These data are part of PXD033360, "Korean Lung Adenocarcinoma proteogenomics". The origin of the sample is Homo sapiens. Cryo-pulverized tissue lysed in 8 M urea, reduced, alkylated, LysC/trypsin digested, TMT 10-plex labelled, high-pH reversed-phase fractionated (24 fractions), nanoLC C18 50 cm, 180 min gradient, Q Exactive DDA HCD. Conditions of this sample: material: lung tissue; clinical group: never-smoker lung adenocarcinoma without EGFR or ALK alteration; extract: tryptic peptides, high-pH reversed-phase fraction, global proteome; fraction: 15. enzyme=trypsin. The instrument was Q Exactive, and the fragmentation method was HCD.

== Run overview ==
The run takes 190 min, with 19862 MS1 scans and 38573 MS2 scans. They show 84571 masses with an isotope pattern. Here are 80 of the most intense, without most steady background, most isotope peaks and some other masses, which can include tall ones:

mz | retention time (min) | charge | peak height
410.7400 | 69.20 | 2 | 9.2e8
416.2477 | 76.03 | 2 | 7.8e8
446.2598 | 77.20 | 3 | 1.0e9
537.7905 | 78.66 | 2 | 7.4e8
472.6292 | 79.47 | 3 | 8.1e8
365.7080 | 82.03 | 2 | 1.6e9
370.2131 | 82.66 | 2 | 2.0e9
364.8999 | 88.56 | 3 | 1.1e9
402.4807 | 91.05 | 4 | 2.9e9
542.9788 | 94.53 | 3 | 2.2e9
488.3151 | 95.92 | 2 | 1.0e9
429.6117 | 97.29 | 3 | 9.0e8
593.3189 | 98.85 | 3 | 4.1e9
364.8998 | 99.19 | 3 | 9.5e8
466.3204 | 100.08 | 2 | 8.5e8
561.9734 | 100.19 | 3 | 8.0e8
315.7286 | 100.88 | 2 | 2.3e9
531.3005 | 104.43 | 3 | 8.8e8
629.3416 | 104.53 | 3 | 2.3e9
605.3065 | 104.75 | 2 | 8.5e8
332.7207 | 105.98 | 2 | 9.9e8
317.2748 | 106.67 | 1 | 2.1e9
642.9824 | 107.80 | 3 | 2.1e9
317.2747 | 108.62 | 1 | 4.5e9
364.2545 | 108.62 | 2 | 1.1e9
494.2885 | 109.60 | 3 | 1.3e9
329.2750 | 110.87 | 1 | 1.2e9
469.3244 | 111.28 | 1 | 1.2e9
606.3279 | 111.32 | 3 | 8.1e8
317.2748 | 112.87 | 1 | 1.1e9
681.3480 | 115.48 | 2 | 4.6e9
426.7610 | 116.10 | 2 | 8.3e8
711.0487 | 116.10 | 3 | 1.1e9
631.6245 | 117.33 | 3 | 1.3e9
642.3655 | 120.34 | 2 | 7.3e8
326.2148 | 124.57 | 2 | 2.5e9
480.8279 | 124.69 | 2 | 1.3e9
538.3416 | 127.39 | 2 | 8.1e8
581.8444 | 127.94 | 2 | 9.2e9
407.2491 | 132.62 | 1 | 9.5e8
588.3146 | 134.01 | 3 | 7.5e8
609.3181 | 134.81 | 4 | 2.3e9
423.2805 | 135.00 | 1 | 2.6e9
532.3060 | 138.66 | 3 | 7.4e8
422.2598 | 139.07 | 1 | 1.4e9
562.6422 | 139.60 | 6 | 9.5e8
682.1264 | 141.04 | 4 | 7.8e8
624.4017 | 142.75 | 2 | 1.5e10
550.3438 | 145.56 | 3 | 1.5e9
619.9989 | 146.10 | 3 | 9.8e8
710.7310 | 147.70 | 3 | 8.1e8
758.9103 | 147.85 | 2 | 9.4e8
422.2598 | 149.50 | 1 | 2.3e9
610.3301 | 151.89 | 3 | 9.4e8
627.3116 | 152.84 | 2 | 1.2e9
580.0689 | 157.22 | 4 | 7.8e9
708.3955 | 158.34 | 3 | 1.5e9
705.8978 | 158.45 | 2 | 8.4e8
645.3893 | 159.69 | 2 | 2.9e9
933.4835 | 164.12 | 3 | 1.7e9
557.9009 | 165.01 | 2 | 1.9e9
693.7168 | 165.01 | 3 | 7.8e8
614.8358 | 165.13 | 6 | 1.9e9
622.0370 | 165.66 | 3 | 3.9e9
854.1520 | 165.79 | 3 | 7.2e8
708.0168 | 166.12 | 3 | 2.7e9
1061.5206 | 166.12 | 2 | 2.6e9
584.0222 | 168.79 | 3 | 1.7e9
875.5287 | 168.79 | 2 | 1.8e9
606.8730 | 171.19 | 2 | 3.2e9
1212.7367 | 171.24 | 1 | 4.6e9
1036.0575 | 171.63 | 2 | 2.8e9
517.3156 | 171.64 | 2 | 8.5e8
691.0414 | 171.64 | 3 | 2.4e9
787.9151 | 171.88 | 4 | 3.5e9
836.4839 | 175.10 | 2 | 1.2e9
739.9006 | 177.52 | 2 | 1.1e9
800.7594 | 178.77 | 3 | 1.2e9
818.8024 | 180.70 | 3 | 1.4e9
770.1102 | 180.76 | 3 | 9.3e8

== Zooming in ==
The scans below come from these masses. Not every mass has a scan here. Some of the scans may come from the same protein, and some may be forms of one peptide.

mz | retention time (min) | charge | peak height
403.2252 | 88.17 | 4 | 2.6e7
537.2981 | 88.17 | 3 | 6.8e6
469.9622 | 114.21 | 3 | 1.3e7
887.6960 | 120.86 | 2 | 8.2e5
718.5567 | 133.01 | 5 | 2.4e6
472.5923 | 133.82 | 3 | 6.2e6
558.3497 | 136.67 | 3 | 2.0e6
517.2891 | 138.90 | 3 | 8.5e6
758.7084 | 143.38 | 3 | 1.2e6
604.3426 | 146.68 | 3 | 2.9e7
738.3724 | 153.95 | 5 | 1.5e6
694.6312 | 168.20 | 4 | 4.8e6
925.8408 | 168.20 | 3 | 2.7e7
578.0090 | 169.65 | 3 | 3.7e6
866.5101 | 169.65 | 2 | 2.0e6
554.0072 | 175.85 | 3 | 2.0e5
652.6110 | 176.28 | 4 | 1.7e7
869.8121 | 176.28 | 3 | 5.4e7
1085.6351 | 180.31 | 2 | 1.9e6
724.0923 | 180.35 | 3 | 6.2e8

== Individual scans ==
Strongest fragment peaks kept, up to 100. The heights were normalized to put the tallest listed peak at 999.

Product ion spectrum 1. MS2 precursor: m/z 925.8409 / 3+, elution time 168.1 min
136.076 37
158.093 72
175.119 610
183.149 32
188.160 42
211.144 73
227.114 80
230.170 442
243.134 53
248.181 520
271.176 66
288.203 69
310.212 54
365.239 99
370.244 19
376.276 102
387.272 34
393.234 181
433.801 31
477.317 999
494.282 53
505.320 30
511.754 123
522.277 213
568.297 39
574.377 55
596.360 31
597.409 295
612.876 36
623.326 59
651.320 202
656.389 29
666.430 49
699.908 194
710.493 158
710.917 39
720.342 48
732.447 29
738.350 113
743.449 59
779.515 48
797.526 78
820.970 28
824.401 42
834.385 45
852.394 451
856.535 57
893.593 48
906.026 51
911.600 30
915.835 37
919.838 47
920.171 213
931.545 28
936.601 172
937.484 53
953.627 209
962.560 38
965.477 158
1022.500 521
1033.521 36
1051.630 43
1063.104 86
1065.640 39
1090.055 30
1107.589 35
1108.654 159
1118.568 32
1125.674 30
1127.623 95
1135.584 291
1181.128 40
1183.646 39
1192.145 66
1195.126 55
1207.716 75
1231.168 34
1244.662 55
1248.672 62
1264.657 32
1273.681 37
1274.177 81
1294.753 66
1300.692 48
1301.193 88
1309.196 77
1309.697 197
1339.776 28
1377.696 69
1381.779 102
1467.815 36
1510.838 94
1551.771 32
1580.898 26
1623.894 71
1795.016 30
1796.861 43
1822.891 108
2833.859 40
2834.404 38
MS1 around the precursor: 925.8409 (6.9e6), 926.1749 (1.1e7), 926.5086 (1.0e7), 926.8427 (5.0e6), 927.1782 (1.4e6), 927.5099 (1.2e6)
Matches:
* [+229.1629]-YEESNLGLLESSVGDSRLPLVLR (confident)
Fragment assignments:
mz,ion
175.119,y1 +R
288.203,y2 +L
387.272,y3 +V
597.409,y5 +PL
710.493,y6 +L
433.801,y7²⁺ +R
953.627,y8 +S
477.317,y8²⁺
1125.674,y10 +GD
612.876,y11²⁺ +V
656.389,y12²⁺ +S
699.908,y13²⁺ +S
820.970,y15²⁺ +LE
906.026,y17²⁺ +GL
962.560,y18²⁺ +L
1063.104,y20²⁺ +SN
1127.623,y21²⁺ +E
1192.145,y22²⁺ +E
393.234,b1 +[+229.1629]-Y
522.277,b2 +E
651.320,b3 +E
738.350,b4 +S
852.394,b5 +N
965.477,b6 +L
1022.500,b7 +G
1135.584,b8 +L
1248.672,b9 +L
1551.771,b12 +ESS
1822.891,b15 +VGD
1033.521,b17²⁺ +SR
1090.055,b18²⁺ +L
1195.126,b20²⁺ +PL
1244.662,b21²⁺ +V
1301.193,b22²⁺ +L
158.093,y1-NH3
271.176,y2-NH3
370.244,y3-NH3
936.601,y8-NH3
1051.630,y9-NH3
1108.654,y10-NH3
1207.716,y11-NH3
1294.753,y12-NH3
1381.779,y13-NH3
1623.894,y15-NH3
720.342,b4-H2O
834.385,b5-H2O
365.239,a1
494.282,a2
623.326,a3
824.401,a5
937.484,a6
1107.589,a8
919.838,prec-H2O³⁺
920.171,prec-NH3³⁺
183.149,int LP-CO
211.144,int LP
243.134,int LE
310.212,int PLV
136.076,imm. Y
230.170,intact tag

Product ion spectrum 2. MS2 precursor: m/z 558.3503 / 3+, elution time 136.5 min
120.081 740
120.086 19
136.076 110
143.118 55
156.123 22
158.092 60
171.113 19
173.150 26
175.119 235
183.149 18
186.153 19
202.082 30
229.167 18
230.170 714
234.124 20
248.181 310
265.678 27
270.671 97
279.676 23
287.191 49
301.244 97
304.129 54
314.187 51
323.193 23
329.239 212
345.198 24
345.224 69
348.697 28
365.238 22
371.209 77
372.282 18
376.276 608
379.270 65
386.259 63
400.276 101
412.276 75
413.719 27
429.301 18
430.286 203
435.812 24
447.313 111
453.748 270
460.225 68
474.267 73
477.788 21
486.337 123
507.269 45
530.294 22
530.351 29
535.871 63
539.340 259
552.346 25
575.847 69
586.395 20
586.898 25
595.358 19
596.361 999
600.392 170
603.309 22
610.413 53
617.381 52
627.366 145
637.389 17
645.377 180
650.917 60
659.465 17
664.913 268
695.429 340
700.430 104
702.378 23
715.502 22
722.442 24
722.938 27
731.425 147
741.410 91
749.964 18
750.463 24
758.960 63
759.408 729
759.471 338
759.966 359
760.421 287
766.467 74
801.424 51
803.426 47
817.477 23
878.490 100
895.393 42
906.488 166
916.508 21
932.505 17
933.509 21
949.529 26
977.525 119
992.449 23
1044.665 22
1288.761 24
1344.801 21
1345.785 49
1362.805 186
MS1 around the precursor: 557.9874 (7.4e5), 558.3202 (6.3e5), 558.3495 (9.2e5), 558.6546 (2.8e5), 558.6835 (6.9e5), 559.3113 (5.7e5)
Matches:
* [+229.1629]-GLK[+229.1629]LTVEEAVR (probable)
Fragment assignments:
mz,ion
175.119,y1 +R
345.224,y3 +AV
474.267,y4 +E
603.309,y5 +E
702.378,y6 +V
803.426,y7 +T
916.508,y8 +L
637.389,y9²⁺ +K[+229.1629]
287.191,b1 +[+229.1629]-G
400.276,b2 +L
379.270,b3²⁺ +K[+229.1629]
435.812,b4²⁺ +L
486.337,b5²⁺ +T
535.871,b6²⁺ +V
600.392,b7²⁺ +E
664.913,b8²⁺ +E
700.430,b9²⁺ +A
749.964,b10²⁺ +V
158.092,y1-NH3
372.282,a2
552.346,prec-H2O³⁺
230.170,intact tag
750.463,b10²⁺ 13C
Probable co-eluting peptide: [+229.1629]-VTQSNFAVGYK[+229.1629], charge 3, m/z 557.99; its peaks: y1 376.276, b2 430.286, y2 539.340, y3 596.361, b4 645.377, y4 695.429, y5 766.467, b6 906.488, b7 977.525

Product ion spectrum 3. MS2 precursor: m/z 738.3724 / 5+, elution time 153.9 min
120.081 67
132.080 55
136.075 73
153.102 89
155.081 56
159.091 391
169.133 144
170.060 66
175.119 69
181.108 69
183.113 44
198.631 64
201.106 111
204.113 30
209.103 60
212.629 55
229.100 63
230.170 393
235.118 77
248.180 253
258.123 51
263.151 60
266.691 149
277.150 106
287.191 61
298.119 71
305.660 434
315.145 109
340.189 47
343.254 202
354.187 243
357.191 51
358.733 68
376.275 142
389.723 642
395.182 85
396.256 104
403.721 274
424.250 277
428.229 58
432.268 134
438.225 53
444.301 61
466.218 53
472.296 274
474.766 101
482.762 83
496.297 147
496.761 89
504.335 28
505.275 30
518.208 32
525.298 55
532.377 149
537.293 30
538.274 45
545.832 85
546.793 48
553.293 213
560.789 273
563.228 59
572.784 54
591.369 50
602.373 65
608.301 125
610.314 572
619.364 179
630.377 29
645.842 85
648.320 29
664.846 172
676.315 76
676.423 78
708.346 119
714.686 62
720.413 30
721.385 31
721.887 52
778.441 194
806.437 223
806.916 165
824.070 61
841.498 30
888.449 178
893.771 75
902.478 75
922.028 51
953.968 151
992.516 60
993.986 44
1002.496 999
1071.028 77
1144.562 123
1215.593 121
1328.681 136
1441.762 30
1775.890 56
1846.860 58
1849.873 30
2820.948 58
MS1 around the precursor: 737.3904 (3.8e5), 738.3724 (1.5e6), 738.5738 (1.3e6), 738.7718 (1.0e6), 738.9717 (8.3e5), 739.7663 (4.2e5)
Matches:
* [+229.1629]-GHEGPVWQVAWAHPMYGNILASC[+57.0215]SYDRK[+229.1629] (confident)
Fragment assignments:
mz,ion
376.275,y1 +K[+229.1629]
532.377,y2 +R
266.691,y2²⁺
1144.562,y7
572.784,y7²⁺
1215.593,y8 +A
608.301,y8²⁺
1328.681,y9 +L
664.846,y9²⁺
1441.762,y10 +I
721.385,y10²⁺
806.916,y12²⁺ +GN
1775.890,y13 +Y
888.449,y13²⁺
953.968,y14²⁺ +M
1002.496,y15²⁺ +P
1071.028,y16²⁺ +H
287.191,b1 +[+229.1629]-G
424.250,b2 +H
212.629,b2²⁺
553.293,b3 +E
277.150,b3²⁺
610.314,b4 +G
305.660,b4²⁺
354.187,b5²⁺ +P
806.437,b6 +V
403.721,b6²⁺
992.516,b7 +W
496.761,b7²⁺
560.789,b8²⁺ +Q
645.842,b10²⁺ +VA
630.377,y3-NH3
993.986,y15-NH3²⁺
396.256,a2
525.298,a3
778.441,a6
155.081,int GP
181.108,int AH-CO
201.106,int PM-CO
209.103,int AH
229.100,int PM
235.118,int HP
258.123,int AW
315.145,int WQ
357.191,int VAW
395.182,int WAH
428.229,int VAWA
466.218,int AWAH
563.228,int PMYGN
676.315,int PMYGNI
136.075,imm. Y
159.091,imm. W
230.170,intact tag
721.887,y10²⁺ 13C

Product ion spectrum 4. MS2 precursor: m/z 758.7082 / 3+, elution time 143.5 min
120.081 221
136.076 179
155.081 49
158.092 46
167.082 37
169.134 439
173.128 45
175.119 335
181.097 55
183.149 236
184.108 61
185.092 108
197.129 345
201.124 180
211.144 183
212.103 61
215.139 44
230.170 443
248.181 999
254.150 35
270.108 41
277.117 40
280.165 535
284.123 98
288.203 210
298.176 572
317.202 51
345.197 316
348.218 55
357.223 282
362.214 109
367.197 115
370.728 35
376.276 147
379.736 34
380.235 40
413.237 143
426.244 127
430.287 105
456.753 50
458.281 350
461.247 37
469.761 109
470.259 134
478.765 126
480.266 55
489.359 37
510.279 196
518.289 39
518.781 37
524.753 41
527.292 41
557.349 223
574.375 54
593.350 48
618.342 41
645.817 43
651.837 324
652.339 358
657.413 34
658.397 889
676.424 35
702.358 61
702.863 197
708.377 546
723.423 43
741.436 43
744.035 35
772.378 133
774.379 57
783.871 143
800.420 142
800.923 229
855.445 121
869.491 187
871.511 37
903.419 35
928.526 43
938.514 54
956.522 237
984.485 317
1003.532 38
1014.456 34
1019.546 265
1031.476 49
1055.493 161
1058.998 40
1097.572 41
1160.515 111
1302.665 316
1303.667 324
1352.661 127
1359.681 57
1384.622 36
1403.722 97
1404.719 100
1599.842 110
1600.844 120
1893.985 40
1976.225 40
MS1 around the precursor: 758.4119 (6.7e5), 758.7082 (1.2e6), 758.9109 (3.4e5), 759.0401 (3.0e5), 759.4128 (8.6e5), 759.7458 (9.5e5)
Matches:
* [+229.1629]-SYIDFEIEQEETERTR (confident)
Fragment assignments:
mz,ion
175.119,y1 +R
524.753,y8²⁺
645.817,y10²⁺ +IE
783.871,y12²⁺ +FE
317.202,b1 +[+229.1629]-S
480.266,b2 +Y
593.350,b3 +I
708.377,b4 +D
855.445,b5 +F
984.485,b6 +E
1097.572,b7 +I
158.092,y1-NH3
774.379,y6-NH3
903.419,y7-NH3
1031.476,y8-NH3
1160.515,y9-NH3
120.081,imm. F
136.076,imm. Y
230.170,intact tag

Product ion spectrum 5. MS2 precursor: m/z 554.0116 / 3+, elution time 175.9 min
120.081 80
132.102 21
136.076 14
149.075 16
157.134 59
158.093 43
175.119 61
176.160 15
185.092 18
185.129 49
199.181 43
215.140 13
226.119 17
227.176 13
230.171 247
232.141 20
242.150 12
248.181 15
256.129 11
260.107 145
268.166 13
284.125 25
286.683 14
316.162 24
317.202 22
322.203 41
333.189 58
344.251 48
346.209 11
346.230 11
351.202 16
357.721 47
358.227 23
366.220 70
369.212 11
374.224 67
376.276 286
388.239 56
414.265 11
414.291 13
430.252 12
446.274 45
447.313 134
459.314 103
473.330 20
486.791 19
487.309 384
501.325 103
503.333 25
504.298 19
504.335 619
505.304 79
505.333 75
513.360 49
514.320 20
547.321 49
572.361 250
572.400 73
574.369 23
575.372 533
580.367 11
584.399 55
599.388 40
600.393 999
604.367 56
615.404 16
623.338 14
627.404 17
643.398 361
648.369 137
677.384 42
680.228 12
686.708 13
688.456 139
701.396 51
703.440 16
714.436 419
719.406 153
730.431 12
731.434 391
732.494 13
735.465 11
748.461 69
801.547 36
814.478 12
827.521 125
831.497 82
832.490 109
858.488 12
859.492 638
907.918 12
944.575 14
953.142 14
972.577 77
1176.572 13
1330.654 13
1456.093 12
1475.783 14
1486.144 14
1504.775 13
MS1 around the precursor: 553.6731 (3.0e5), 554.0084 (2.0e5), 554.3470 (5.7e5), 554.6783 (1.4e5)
Matches:
* [+229.1629]-SGLIMQLLAGAK[+229.1629] (confident)
Fragment assignments:
mz,ion
376.276,y1 +K[+229.1629]
447.313,y2 +A
504.335,y3 +G
575.372,y4 +A
688.456,y5 +L
801.547,y6 +L
317.202,b1 +[+229.1629]-S
374.224,b2 +G
487.309,b3 +L
600.393,b4 +I
731.434,b5 +M
859.492,b6 +Q
972.577,b7 +L
346.230,a2
459.314,a3
572.400,a4
703.440,a5
831.497,a6
157.134,int LA-CO
185.129,int LA
199.181,int LI-CO
227.176,int LI
242.150,int QL
260.107,int MQ
230.171,intact tag

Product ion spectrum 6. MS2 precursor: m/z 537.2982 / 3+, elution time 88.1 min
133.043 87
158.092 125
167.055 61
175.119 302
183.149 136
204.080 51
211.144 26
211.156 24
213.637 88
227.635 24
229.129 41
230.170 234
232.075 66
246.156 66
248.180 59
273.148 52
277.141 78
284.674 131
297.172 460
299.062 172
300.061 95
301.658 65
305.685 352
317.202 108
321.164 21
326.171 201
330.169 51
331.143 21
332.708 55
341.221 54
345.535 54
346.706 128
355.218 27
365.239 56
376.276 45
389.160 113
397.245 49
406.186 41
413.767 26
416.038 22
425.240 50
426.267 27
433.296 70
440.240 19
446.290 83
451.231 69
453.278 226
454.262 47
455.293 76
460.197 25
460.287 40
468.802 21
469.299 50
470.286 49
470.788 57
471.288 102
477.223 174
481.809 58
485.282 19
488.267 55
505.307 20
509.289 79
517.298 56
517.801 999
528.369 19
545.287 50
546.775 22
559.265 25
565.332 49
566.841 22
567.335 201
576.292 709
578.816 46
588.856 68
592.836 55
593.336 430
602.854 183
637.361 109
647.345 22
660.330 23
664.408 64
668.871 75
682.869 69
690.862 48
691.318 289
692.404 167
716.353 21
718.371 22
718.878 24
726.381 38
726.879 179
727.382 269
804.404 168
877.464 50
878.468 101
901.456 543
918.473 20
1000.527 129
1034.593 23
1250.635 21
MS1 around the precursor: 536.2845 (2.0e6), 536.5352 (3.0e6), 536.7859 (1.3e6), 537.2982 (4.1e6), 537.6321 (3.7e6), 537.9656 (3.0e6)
Matches:
* [+229.1629]-SHRVPLDVAC[+57.0215]AR (confident)
Fragment assignments:
mz,ion
175.119,y1 +R
246.156,y2 +A
406.186,y3 +C[+57.0215]
477.223,y4 +A
576.292,y5 +V
691.318,y6 +D
804.404,y7 +L
901.456,y8 +P
451.231,y8²⁺
1000.527,y9 +V
578.816,y10²⁺ +R
647.345,y11²⁺ +H
317.202,b1 +[+229.1629]-S
454.262,b2 +H
227.635,b2²⁺
305.685,b3²⁺ +R
355.218,b4²⁺ +V
460.287,b6²⁺ +PL
1034.593,b7 +D
517.801,b7²⁺
567.335,b8²⁺ +V
602.854,b9²⁺ +A
682.869,b10²⁺ +C[+57.0215]
158.092,y1-NH3
229.129,y2-NH3
389.160,y3-NH3
460.197,y4-NH3
559.265,y5-NH3
593.336,b3-NH3
297.172,b3-NH3²⁺
692.404,b4-NH3
346.706,b4-NH3²⁺
509.289,b7-NH3²⁺
426.267,a2
183.149,int PL-CO
204.080,int AC[+57.0215]-CO
211.144,int PL
232.075,int AC[+57.0215]
326.171,int PLD
331.143,int VAC[+57.0215]
425.240,int VPLD
133.043,imm. C(cam)
230.170,intact tag

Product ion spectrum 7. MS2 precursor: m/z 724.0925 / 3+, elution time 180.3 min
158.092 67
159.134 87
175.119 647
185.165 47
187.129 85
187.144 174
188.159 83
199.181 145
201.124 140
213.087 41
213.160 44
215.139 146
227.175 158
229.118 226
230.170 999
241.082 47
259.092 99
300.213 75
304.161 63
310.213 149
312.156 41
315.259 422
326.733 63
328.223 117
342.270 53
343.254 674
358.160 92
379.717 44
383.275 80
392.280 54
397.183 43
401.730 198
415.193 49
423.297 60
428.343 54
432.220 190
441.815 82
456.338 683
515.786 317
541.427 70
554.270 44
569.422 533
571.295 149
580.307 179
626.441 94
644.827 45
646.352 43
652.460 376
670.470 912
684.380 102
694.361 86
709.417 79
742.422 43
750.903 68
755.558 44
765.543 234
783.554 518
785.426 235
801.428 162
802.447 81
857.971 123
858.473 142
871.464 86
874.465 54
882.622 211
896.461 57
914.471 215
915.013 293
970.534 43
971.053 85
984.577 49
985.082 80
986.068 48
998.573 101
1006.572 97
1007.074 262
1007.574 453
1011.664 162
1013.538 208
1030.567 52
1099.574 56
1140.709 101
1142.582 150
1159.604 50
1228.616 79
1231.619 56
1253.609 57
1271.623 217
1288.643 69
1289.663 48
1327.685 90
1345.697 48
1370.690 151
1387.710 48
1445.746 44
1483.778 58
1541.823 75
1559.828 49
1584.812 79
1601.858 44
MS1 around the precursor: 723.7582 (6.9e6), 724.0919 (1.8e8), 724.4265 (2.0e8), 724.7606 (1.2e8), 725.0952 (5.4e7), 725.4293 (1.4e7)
Matches:
* [+229.1629]-ILITIVEEVETLRQER (confident)
Fragment assignments:
mz,ion
175.119,y1 +R
304.161,y2 +E
432.220,y3 +Q
802.447,y6 +TLR
401.730,y6²⁺
1030.567,y8 +VE
515.786,y8²⁺
1159.604,y9 +E
580.307,y9²⁺
1288.643,y10 +E
644.827,y10²⁺
1387.710,y11 +V
694.361,y11²⁺
750.903,y12²⁺ +I
1601.858,y13 +T
801.428,y13²⁺
857.971,y14²⁺ +I
343.254,b1 +[+229.1629]-I
456.338,b2 +L
569.422,b3 +I
670.470,b4 +T
783.554,b5 +I
882.622,b6 +V
1011.664,b7 +E
1140.709,b8 +E
998.573,b15²⁺
158.092,y1-NH3
415.193,y3-NH3
571.295,y4-NH3
684.380,y5-NH3
785.426,y6-NH3
914.471,y7-NH3
1013.538,y8-NH3
1142.582,y9-NH3
1271.623,y10-NH3
1370.690,y11-NH3
1483.778,y12-NH3
1584.812,y13-NH3
652.460,b4-H2O
765.543,b5-H2O
315.259,a1
428.343,a2
541.427,a3
755.558,a5
185.165,int IV-CO
187.144,int IT-CO
199.181,int LI-CO
201.124,int VE-CO
213.160,int IV
215.139,int IT
227.175,int LI
229.118,int VE
241.082,int EE-H2O
259.092,int EE
310.213,int LIT-H2O
328.223,int LIT
358.160,int VEE
230.170,intact tag
858.473,y14²⁺ 13C

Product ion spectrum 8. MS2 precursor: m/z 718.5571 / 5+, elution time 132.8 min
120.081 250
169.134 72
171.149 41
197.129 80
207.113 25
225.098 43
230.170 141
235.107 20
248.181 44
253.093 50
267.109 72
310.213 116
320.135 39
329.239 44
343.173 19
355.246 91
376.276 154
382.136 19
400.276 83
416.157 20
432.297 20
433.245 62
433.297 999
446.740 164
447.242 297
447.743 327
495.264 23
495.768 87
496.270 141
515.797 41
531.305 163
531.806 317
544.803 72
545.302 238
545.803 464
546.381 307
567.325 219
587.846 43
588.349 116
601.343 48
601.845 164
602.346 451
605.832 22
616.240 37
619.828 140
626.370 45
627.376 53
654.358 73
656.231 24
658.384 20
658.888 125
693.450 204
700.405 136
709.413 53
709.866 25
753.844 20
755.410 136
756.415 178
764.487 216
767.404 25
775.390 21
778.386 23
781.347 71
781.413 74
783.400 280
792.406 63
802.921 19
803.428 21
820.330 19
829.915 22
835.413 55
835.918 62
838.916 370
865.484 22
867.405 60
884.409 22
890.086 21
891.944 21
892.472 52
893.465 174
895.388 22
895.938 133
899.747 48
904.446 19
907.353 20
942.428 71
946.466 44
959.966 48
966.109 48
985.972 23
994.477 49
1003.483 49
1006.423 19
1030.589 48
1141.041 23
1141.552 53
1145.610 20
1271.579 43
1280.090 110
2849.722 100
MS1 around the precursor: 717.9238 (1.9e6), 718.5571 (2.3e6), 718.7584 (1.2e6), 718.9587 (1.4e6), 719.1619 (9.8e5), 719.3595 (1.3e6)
Matches:
* VVRPDSELGERPPEDNQSFQYDHEAFLGK[+229.1629] (confident)
Fragment assignments:
mz,ion
376.276,y1 +K[+229.1629]
433.297,y2 +G
546.381,y3 +L
693.450,y4 +F
764.487,y5 +A
1030.589,y7 +HE
515.797,y7²⁺
1145.610,y8 +D
792.406,y11²⁺ +FQY
835.918,y12²⁺ +S
355.246,b3 +VVR
567.325,b5 +PD
654.358,b6 +S
783.400,b7 +E
619.828,b11²⁺
838.916,b15²⁺
895.938,b16²⁺ +N
959.966,b17²⁺ +Q
1003.483,b18²⁺ +S
1141.041,b20²⁺ +FQ
1280.090,b22²⁺ +YD
942.428,b24³⁺ +HE
966.109,b25³⁺ +A
709.866,y10-H2O²⁺
829.915,b15-H2O²⁺
994.477,b18-H2O²⁺
1271.579,b22-NH3²⁺
171.149,a2
755.410,a7
207.113,int SF-CO
225.098,int DH-CO
235.107,int SF
253.093,int DH
267.109,int HE
343.173,int GER
382.136,int DHE
416.157,int YDH
120.081,imm. F
230.170,intact tag
1141.552,b20²⁺ 13C

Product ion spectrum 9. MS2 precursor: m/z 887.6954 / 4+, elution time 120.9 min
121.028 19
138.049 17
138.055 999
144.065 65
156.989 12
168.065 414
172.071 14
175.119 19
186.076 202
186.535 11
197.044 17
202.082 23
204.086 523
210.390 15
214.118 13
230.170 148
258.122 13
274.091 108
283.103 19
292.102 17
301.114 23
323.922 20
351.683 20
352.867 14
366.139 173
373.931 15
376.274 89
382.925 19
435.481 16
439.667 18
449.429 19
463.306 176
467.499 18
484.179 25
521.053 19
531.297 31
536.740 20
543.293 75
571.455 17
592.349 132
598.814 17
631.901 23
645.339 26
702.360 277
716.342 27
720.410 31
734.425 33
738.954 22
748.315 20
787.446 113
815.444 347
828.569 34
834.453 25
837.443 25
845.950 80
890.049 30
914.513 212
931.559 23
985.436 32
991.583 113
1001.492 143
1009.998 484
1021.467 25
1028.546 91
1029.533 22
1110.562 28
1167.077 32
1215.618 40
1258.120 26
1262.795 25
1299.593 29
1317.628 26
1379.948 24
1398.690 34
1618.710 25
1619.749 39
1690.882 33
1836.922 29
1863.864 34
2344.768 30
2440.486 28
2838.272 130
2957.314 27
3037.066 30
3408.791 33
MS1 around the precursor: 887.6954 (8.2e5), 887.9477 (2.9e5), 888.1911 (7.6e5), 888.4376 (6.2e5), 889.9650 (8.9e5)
Matches:
* [+229.1629]-ATENGLVN[+0.9840]GENSIPNGTRSENESLNQESK[+229.1629] (unlikely)
* [+229.1629]-ATENGLVNGENSIPNGTRSENESLNQESK[+229.1629] via the M+1 peak (unlikely)
The 1 Da shift has two readings: isotope or deamidation.
Fragment assignments, assuming the first:
mz,ion
376.274,y1 +K[+229.1629]
463.306,y2 +S
592.349,y3 +E
720.410,y4 +Q
834.453,y5 +N
1009.998,y16²⁺
1167.077,y19²⁺ +NSI
1317.628,y22²⁺ +N[+0.9840]GE
531.297,b3 +[+229.1629]-ATE
645.339,b4 +N
702.360,b5 +G
815.444,b6 +L
914.513,b7 +V
1029.533,b8 +N[+0.9840]
1001.492,y16-NH3²⁺
787.446,a6
283.103,int ENG-H2O
301.114,int ENG
230.170,intact tag

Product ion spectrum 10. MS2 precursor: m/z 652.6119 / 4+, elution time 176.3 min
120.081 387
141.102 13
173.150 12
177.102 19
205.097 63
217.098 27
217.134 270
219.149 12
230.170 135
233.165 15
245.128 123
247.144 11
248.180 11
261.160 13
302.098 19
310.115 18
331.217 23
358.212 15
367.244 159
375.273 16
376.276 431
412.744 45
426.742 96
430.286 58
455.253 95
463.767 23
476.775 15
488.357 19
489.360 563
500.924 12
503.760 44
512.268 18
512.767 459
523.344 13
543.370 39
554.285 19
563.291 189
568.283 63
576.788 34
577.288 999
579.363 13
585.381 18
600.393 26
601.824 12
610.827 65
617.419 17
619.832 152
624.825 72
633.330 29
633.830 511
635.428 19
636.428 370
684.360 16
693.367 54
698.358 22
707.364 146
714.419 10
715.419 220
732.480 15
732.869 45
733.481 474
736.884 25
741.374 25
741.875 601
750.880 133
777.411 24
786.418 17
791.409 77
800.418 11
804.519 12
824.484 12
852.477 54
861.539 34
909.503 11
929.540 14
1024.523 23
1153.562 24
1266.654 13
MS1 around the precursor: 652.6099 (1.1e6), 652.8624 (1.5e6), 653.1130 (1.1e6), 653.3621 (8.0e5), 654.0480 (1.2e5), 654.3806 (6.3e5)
Matches:
* [+229.1629]-TVIGDHGDELFSVFGAPFLK[+229.1629] (confident)
Fragment assignments:
mz,ion
376.276,y1 +K[+229.1629]
489.360,y2 +L
636.428,y3 +F
733.481,y4 +P
367.244,y4²⁺
804.519,y5 +A
861.539,y6 +G
331.217,b1 +[+229.1629]-T
430.286,b2 +V
543.370,b3 +I
600.393,b4 +G
715.419,b5 +D
852.477,b6 +H
426.742,b6²⁺
909.503,b7 +G
455.253,b7²⁺
1024.523,b8 +D
512.767,b8²⁺
1153.562,b9 +E
577.288,b9²⁺
1266.654,b10 +L
633.830,b10²⁺
707.364,b11²⁺ +F
750.880,b12²⁺ +S
800.418,b13²⁺ +V
503.760,b8-H2O²⁺
568.283,b9-H2O²⁺
624.825,b10-H2O²⁺
698.358,b11-H2O²⁺
741.875,b12-H2O²⁺
791.409,b13-H2O²⁺
824.484,a6
177.102,int FG-CO
205.097,int FG
217.134,int PF-CO
219.149,int VF-CO
233.165,int LF-CO
245.128,int PF
247.144,int VF
261.160,int LF
302.098,int GDE
310.115,int GDH
358.212,int PFL
120.081,imm. F
230.170,intact tag

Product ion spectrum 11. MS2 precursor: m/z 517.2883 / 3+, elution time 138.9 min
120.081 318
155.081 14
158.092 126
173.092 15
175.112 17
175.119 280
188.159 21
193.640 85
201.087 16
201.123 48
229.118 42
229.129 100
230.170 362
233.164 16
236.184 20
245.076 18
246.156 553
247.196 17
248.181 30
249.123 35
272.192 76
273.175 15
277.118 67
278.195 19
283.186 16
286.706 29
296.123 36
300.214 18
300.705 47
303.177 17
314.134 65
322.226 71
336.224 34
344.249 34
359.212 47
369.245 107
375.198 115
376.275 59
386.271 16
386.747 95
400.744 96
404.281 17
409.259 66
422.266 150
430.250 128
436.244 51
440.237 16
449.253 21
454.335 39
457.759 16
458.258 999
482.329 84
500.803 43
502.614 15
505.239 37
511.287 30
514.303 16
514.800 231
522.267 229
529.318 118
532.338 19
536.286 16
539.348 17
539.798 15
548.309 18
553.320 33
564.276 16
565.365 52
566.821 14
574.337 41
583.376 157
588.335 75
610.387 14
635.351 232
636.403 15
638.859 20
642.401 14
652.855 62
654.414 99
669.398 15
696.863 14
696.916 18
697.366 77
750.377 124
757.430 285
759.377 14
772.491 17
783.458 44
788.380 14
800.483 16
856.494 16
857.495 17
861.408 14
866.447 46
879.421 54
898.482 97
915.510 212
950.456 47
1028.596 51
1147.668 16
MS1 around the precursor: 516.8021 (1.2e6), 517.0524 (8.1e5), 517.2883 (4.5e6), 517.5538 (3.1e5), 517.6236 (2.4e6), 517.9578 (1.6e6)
Matches:
* [+229.1629]-RLTAEDLFEAR (confident)
Fragment assignments:
mz,ion
175.119,y1 +R
246.156,y2 +A
375.198,y3 +E
522.267,y4 +F
635.351,y5 +L
750.377,y6 +D
879.421,y7 +E
950.456,y8 +A
386.271,b1 +[+229.1629]-R
193.640,b1²⁺
300.705,b3²⁺ +LT
336.224,b4²⁺ +A
800.483,b5 +E
400.744,b5²⁺
915.510,b6 +D
458.258,b6²⁺
1028.596,b7 +L
514.800,b7²⁺
588.335,b8²⁺ +F
652.855,b9²⁺ +E
158.092,y1-NH3
229.129,y2-NH3
505.239,y4-NH3
861.408,y7-H2O
482.329,b2-NH3
583.376,b3-NH3
654.414,b4-NH3
783.458,b5-NH3
898.482,b6-NH3
449.253,b6-H2O²⁺
772.491,a5
511.287,prec-H2O³⁺
155.081,int TA-H2O
173.092,int TA
201.087,int AE
201.123,int DL-CO
229.118,int DL
245.076,int ED
249.123,int FE-CO
277.118,int FE
120.081,imm. F
230.170,intact tag

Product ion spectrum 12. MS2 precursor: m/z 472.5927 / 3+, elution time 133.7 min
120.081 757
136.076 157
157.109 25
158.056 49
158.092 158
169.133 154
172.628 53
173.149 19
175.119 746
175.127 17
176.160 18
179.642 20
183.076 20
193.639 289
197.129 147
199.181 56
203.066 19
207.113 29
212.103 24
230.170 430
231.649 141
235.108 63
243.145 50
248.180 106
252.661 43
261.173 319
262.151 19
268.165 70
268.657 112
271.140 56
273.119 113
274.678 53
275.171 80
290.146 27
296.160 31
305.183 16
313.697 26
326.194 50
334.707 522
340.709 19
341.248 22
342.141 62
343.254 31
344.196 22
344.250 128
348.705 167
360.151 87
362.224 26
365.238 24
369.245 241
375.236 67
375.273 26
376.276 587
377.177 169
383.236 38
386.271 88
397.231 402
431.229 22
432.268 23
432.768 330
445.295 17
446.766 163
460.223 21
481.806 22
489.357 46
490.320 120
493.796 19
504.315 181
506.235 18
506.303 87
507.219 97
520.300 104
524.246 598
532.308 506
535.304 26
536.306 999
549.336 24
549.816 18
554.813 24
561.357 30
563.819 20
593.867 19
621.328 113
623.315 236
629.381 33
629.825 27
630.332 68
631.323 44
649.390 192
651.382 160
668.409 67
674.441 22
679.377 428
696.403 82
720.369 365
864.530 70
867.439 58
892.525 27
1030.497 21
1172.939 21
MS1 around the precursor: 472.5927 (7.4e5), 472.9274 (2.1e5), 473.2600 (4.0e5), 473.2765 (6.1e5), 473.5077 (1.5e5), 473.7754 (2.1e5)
Matches:
* [+229.1629]-RYFPVFSDR (confident)
Fragment assignments:
mz,ion
175.119,y1 +R
290.146,y2 +D
377.177,y3 +S
524.246,y4 +F
623.315,y5 +V
720.369,y6 +P
867.439,y7 +F
1030.497,y8 +Y
386.271,b1 +[+229.1629]-R
193.639,b1²⁺
549.336,b2 +Y
275.171,b2²⁺
696.403,b3 +F
348.705,b3²⁺
397.231,b4²⁺ +P
892.525,b5 +V
446.766,b5²⁺
520.300,b6²⁺ +F
563.819,b7²⁺ +S
621.328,b8²⁺ +D
157.109,y1-H2O
158.092,y1-NH3
273.119,y2-NH3
360.151,y3-NH3
506.235,y4-H2O
507.219,y4-NH3
532.308,b2-NH3
679.377,b3-NH3
554.813,b7-H2O²⁺
668.409,a3
864.530,a5
169.133,int PV-CO
197.129,int PV
203.066,int SD
207.113,int FS-CO
235.108,int FS
344.196,int FPV
431.229,int PVFS
120.081,imm. F
136.076,imm. Y
230.170,intact tag

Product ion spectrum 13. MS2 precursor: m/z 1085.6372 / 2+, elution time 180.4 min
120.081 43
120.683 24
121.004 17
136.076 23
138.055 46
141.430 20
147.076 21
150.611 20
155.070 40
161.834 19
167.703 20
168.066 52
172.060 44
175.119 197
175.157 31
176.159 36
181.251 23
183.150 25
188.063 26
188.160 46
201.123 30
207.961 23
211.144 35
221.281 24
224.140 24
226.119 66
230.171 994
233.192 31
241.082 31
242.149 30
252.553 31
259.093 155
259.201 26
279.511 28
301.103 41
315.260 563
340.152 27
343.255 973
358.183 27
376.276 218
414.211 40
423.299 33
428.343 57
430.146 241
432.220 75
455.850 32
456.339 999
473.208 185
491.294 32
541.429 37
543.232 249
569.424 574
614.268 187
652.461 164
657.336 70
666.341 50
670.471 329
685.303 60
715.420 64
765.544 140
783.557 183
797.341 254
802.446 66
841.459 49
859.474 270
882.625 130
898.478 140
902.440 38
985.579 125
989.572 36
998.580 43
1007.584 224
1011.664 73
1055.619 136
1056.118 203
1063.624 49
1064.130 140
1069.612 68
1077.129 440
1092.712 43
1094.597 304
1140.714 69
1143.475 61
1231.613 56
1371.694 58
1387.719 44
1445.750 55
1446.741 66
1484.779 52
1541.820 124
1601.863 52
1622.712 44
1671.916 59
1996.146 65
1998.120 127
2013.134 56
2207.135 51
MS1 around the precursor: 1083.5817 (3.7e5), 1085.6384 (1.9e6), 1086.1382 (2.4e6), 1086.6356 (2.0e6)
The same neutral mass as scan 7, in a different charge state and at about the same time. Recurring here: scan 7's b7, b8, b15²⁺, y1, y3, y6, y11 and y13.
Matches:
* [+229.1629]-ILITIVEEVETLRQER (confident)
Fragment assignments:
mz,ion
175.119,y1 +R
432.220,y3 +QE
802.446,y6 +TLR
1387.719,y11
1601.863,y13 +TI
343.255,b1 +[+229.1629]-I
456.339,b2 +L
569.424,b3 +I
670.471,b4 +T
783.557,b5 +I
882.625,b6 +V
1011.664,b7 +E
1140.714,b8 +E
1996.146,b15
998.580,b15²⁺
414.211,y3-H2O
652.461,b4-H2O
765.544,b5-H2O
989.572,b15-H2O²⁺
315.260,a1
428.343,a2
541.429,a3
1077.129,prec-NH3²⁺
241.082,int EE-H2O
259.093,int EE
230.171,intact tag

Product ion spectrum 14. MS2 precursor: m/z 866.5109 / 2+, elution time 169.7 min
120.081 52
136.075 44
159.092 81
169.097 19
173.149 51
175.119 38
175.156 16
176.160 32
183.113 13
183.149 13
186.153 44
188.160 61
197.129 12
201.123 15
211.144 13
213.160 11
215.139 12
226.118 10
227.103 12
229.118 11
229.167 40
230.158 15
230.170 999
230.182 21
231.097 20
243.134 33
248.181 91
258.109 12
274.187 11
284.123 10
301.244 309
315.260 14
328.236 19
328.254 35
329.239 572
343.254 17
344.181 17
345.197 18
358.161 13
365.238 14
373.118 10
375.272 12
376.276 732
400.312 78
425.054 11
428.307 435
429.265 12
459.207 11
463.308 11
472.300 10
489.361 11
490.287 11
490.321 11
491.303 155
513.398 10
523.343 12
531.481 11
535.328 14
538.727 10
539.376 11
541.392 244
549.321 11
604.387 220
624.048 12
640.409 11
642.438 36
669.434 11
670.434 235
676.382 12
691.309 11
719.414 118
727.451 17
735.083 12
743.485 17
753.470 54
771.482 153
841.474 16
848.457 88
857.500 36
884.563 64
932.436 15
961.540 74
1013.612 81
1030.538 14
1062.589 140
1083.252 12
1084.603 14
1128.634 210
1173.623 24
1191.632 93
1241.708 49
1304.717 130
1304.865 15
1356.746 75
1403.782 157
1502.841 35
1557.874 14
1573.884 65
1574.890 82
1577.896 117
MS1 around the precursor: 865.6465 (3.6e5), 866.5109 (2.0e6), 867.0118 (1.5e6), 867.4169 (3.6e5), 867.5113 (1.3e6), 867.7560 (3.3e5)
Matches:
* [+229.1629]-VVLETLEDIDK[+229.1629] (confident)
Fragment assignments:
mz,ion
376.276,y1 +K[+229.1629]
491.303,y2 +D
604.387,y3 +I
719.414,y4 +D
848.457,y5 +E
961.540,y6 +L
1062.589,y7 +T
1191.632,y8 +E
1304.717,y9 +L
1403.782,y10 +V
329.239,b1 +[+229.1629]-V
428.307,b2 +V
541.392,b3 +L
670.434,b4 +E
771.482,b5 +T
884.563,b6 +L
1013.612,b7 +E
1128.634,b8 +D
1356.746,b10 +ID
1173.623,y8-H2O
753.470,b5-H2O
301.244,a1
400.312,a2
513.398,a3
642.438,a4
743.485,a5
857.500,prec-H2O²⁺
197.129,int TL-H2O
201.123,int DI-CO
213.160,int VL
215.139,int TL
229.118,int DI
231.097,int ET
243.134,int LE
344.181,int LET
358.161,int LED
459.207,int TLED
230.170,intact tag

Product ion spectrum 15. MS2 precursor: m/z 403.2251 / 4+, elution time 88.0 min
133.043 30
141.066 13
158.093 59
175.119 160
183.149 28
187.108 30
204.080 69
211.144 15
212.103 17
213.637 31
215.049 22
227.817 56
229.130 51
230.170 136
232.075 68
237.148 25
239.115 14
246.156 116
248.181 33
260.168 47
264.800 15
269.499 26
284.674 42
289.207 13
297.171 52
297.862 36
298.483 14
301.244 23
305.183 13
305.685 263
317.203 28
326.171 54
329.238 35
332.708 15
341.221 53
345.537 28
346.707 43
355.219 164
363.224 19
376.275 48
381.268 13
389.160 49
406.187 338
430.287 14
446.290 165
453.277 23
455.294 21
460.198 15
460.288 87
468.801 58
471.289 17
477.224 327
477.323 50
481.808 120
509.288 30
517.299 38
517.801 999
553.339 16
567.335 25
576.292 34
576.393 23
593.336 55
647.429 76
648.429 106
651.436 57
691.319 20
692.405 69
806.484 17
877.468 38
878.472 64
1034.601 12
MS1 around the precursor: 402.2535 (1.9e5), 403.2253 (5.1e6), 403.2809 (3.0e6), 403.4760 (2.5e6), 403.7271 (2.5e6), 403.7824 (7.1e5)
The same neutral mass as scan 6, at another charge and at about the same time. Shared peaks include scan 6's b7²⁺, b8²⁺, y1, y2, y3, y4, y5 and y6.
Matches:
* [+229.1629]-SHRVPLDVAC[+57.0215]AR (confident)
Fragment assignments:
mz,ion
175.119,y1 +R
246.156,y2 +A
406.187,y3 +C[+57.0215]
477.224,y4 +A
239.115,y4²⁺
576.292,y5 +V
691.319,y6 +D
317.203,b1 +[+229.1629]-S
305.685,b3²⁺ +HR
355.219,b4²⁺ +V
237.148,b4³⁺
806.484,b5 +P
269.499,b5³⁺
460.288,b6²⁺ +L
1034.601,b7 +D
517.801,b7²⁺
345.537,b7³⁺
567.335,b8²⁺ +V
158.093,y1-NH3
229.130,y2-NH3
389.160,y3-NH3
460.198,y4-NH3
593.336,b3-NH3
297.171,b3-NH3²⁺
692.405,b4-NH3
346.707,b4-NH3²⁺
509.288,b7-NH3²⁺
289.207,a1
183.149,int PL-CO
204.080,int AC[+57.0215]-CO
211.144,int PL
232.075,int AC[+57.0215]
326.171,int PLD
133.043,imm. C(cam)
230.170,intact tag

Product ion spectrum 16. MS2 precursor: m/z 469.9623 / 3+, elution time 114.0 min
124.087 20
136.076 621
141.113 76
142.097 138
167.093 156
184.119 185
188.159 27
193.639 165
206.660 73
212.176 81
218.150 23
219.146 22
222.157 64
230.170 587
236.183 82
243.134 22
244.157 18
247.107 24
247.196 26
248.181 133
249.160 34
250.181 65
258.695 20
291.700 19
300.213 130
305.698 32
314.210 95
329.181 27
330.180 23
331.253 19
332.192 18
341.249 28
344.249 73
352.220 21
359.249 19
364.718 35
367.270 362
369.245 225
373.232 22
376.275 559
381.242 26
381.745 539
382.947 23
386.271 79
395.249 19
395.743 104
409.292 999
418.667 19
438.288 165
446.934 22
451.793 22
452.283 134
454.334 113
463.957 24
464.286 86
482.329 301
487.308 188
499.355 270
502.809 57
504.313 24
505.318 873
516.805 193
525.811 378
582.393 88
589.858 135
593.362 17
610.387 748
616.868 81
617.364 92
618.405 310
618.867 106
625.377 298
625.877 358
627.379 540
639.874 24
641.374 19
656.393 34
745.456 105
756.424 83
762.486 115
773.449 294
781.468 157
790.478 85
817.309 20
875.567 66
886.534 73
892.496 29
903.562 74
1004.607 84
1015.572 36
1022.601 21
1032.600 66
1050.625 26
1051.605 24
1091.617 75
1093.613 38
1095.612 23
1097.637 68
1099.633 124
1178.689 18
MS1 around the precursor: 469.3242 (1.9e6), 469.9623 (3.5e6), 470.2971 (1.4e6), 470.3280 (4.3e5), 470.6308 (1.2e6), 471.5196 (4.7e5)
Matches:
* [+229.1629]-RLQYLEK[+229.1629] (confident)
Fragment assignments:
mz,ion
376.275,y1 +K[+229.1629]
505.318,y2 +E
618.405,y3 +L
781.468,y4 +Y
1022.601,y6 +LQ
386.271,b1 +[+229.1629]-R
193.639,b1²⁺
499.355,b2 +L
250.181,b2²⁺
314.210,b3²⁺ +Q
790.478,b4 +Y
395.743,b4²⁺
903.562,b5 +L
452.283,b5²⁺
1032.600,b6 +E
516.805,b6²⁺
359.249,y1-NH3
487.308,y2-H2O
244.157,y2-H2O²⁺
892.496,y5-NH3
482.329,b2-NH3
610.387,b3-NH3
305.698,b3-NH3²⁺
773.449,b4-NH3
886.534,b5-NH3
1015.572,b6-NH3
762.486,a4
875.567,a5
1004.607,a6
463.957,prec-H2O³⁺
464.286,prec-NH3³⁺
243.134,int LE
136.076,imm. Y
230.170,intact tag

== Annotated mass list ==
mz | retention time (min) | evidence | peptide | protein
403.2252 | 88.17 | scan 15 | [+229.1629]-SHRVPLDVAC[+57.0215]AR | PLEC
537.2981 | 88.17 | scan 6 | [+229.1629]-SHRVPLDVAC[+57.0215]AR | PLEC
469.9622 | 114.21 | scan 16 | [+229.1629]-RLQYLEK[+229.1629] | SLFN5
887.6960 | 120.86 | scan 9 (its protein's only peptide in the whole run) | [+229.1629]-ATENGLVN[+0.9840]GENSIPNGTRSENESLNQESK[+229.1629] (only a guess) | SETD3, if the peptide is right (rests on one peptide)
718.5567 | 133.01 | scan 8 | VVRPDSELGERPPEDNQSFQYDHEAFLGK[+229.1629] | RCN1
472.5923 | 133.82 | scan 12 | [+229.1629]-RYFPVFSDR | SLFN5
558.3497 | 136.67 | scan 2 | [+229.1629]-GLK[+229.1629]LTVEEAVR | PLEC
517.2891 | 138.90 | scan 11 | [+229.1629]-RLTAEDLFEAR | PLEC
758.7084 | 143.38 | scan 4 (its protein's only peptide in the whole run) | [+229.1629]-SYIDFEIEQEETERTR | CRNKL1 (rests on one peptide)
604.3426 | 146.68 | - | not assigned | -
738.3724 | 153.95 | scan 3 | [+229.1629]-GHEGPVWQVAWAHPMYGNILASC[+57.0215]SYDRK[+229.1629] | SEC13
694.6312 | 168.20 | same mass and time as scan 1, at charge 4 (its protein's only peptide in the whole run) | [+229.1629]-YEESNLGLLESSVGDSRLPLVLR | SETD3 (rests on one peptide)
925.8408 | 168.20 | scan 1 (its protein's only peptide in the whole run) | [+229.1629]-YEESNLGLLESSVGDSRLPLVLR | SETD3 (rests on one peptide)
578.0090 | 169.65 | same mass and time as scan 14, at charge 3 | [+229.1629]-VVLETLEDIDK[+229.1629] | RCN1
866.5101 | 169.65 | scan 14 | [+229.1629]-VVLETLEDIDK[+229.1629] | RCN1
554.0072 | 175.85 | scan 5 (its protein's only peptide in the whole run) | [+229.1629]-SGLIMQLLAGAK[+229.1629] | SEC61A1 (or a close relative) (rests on one peptide)
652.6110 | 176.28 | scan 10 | [+229.1629]-TVIGDHGDELFSVFGAPFLK[+229.1629] | CES1
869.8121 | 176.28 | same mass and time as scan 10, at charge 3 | [+229.1629]-TVIGDHGDELFSVFGAPFLK[+229.1629] | CES1
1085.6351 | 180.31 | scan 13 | [+229.1629]-ILITIVEEVETLRQER | PLEC
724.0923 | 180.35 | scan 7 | [+229.1629]-ILITIVEEVETLRQER | PLEC

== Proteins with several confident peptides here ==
- Scans 2, 6, 7, 11, 13 and 15: 4 peptides of Plectin (PLEC, Q15149). These scans cover residues 3286-3297, 3424-3439, 3783-3793 and 4119-4129 of its 4684 residues.
- Scans 8 and 14: 2 peptides of Reticulocalbin-1 (RCN1, Q15293). These scans cover residues 38-66 and 207-217 of its 331 residues.
- Scans 12 and 16: 2 peptides of Schlafen family member 5 (SLFN5, Q08AF3). These scans cover residues 180-186 and 376-384 of its 891 residues.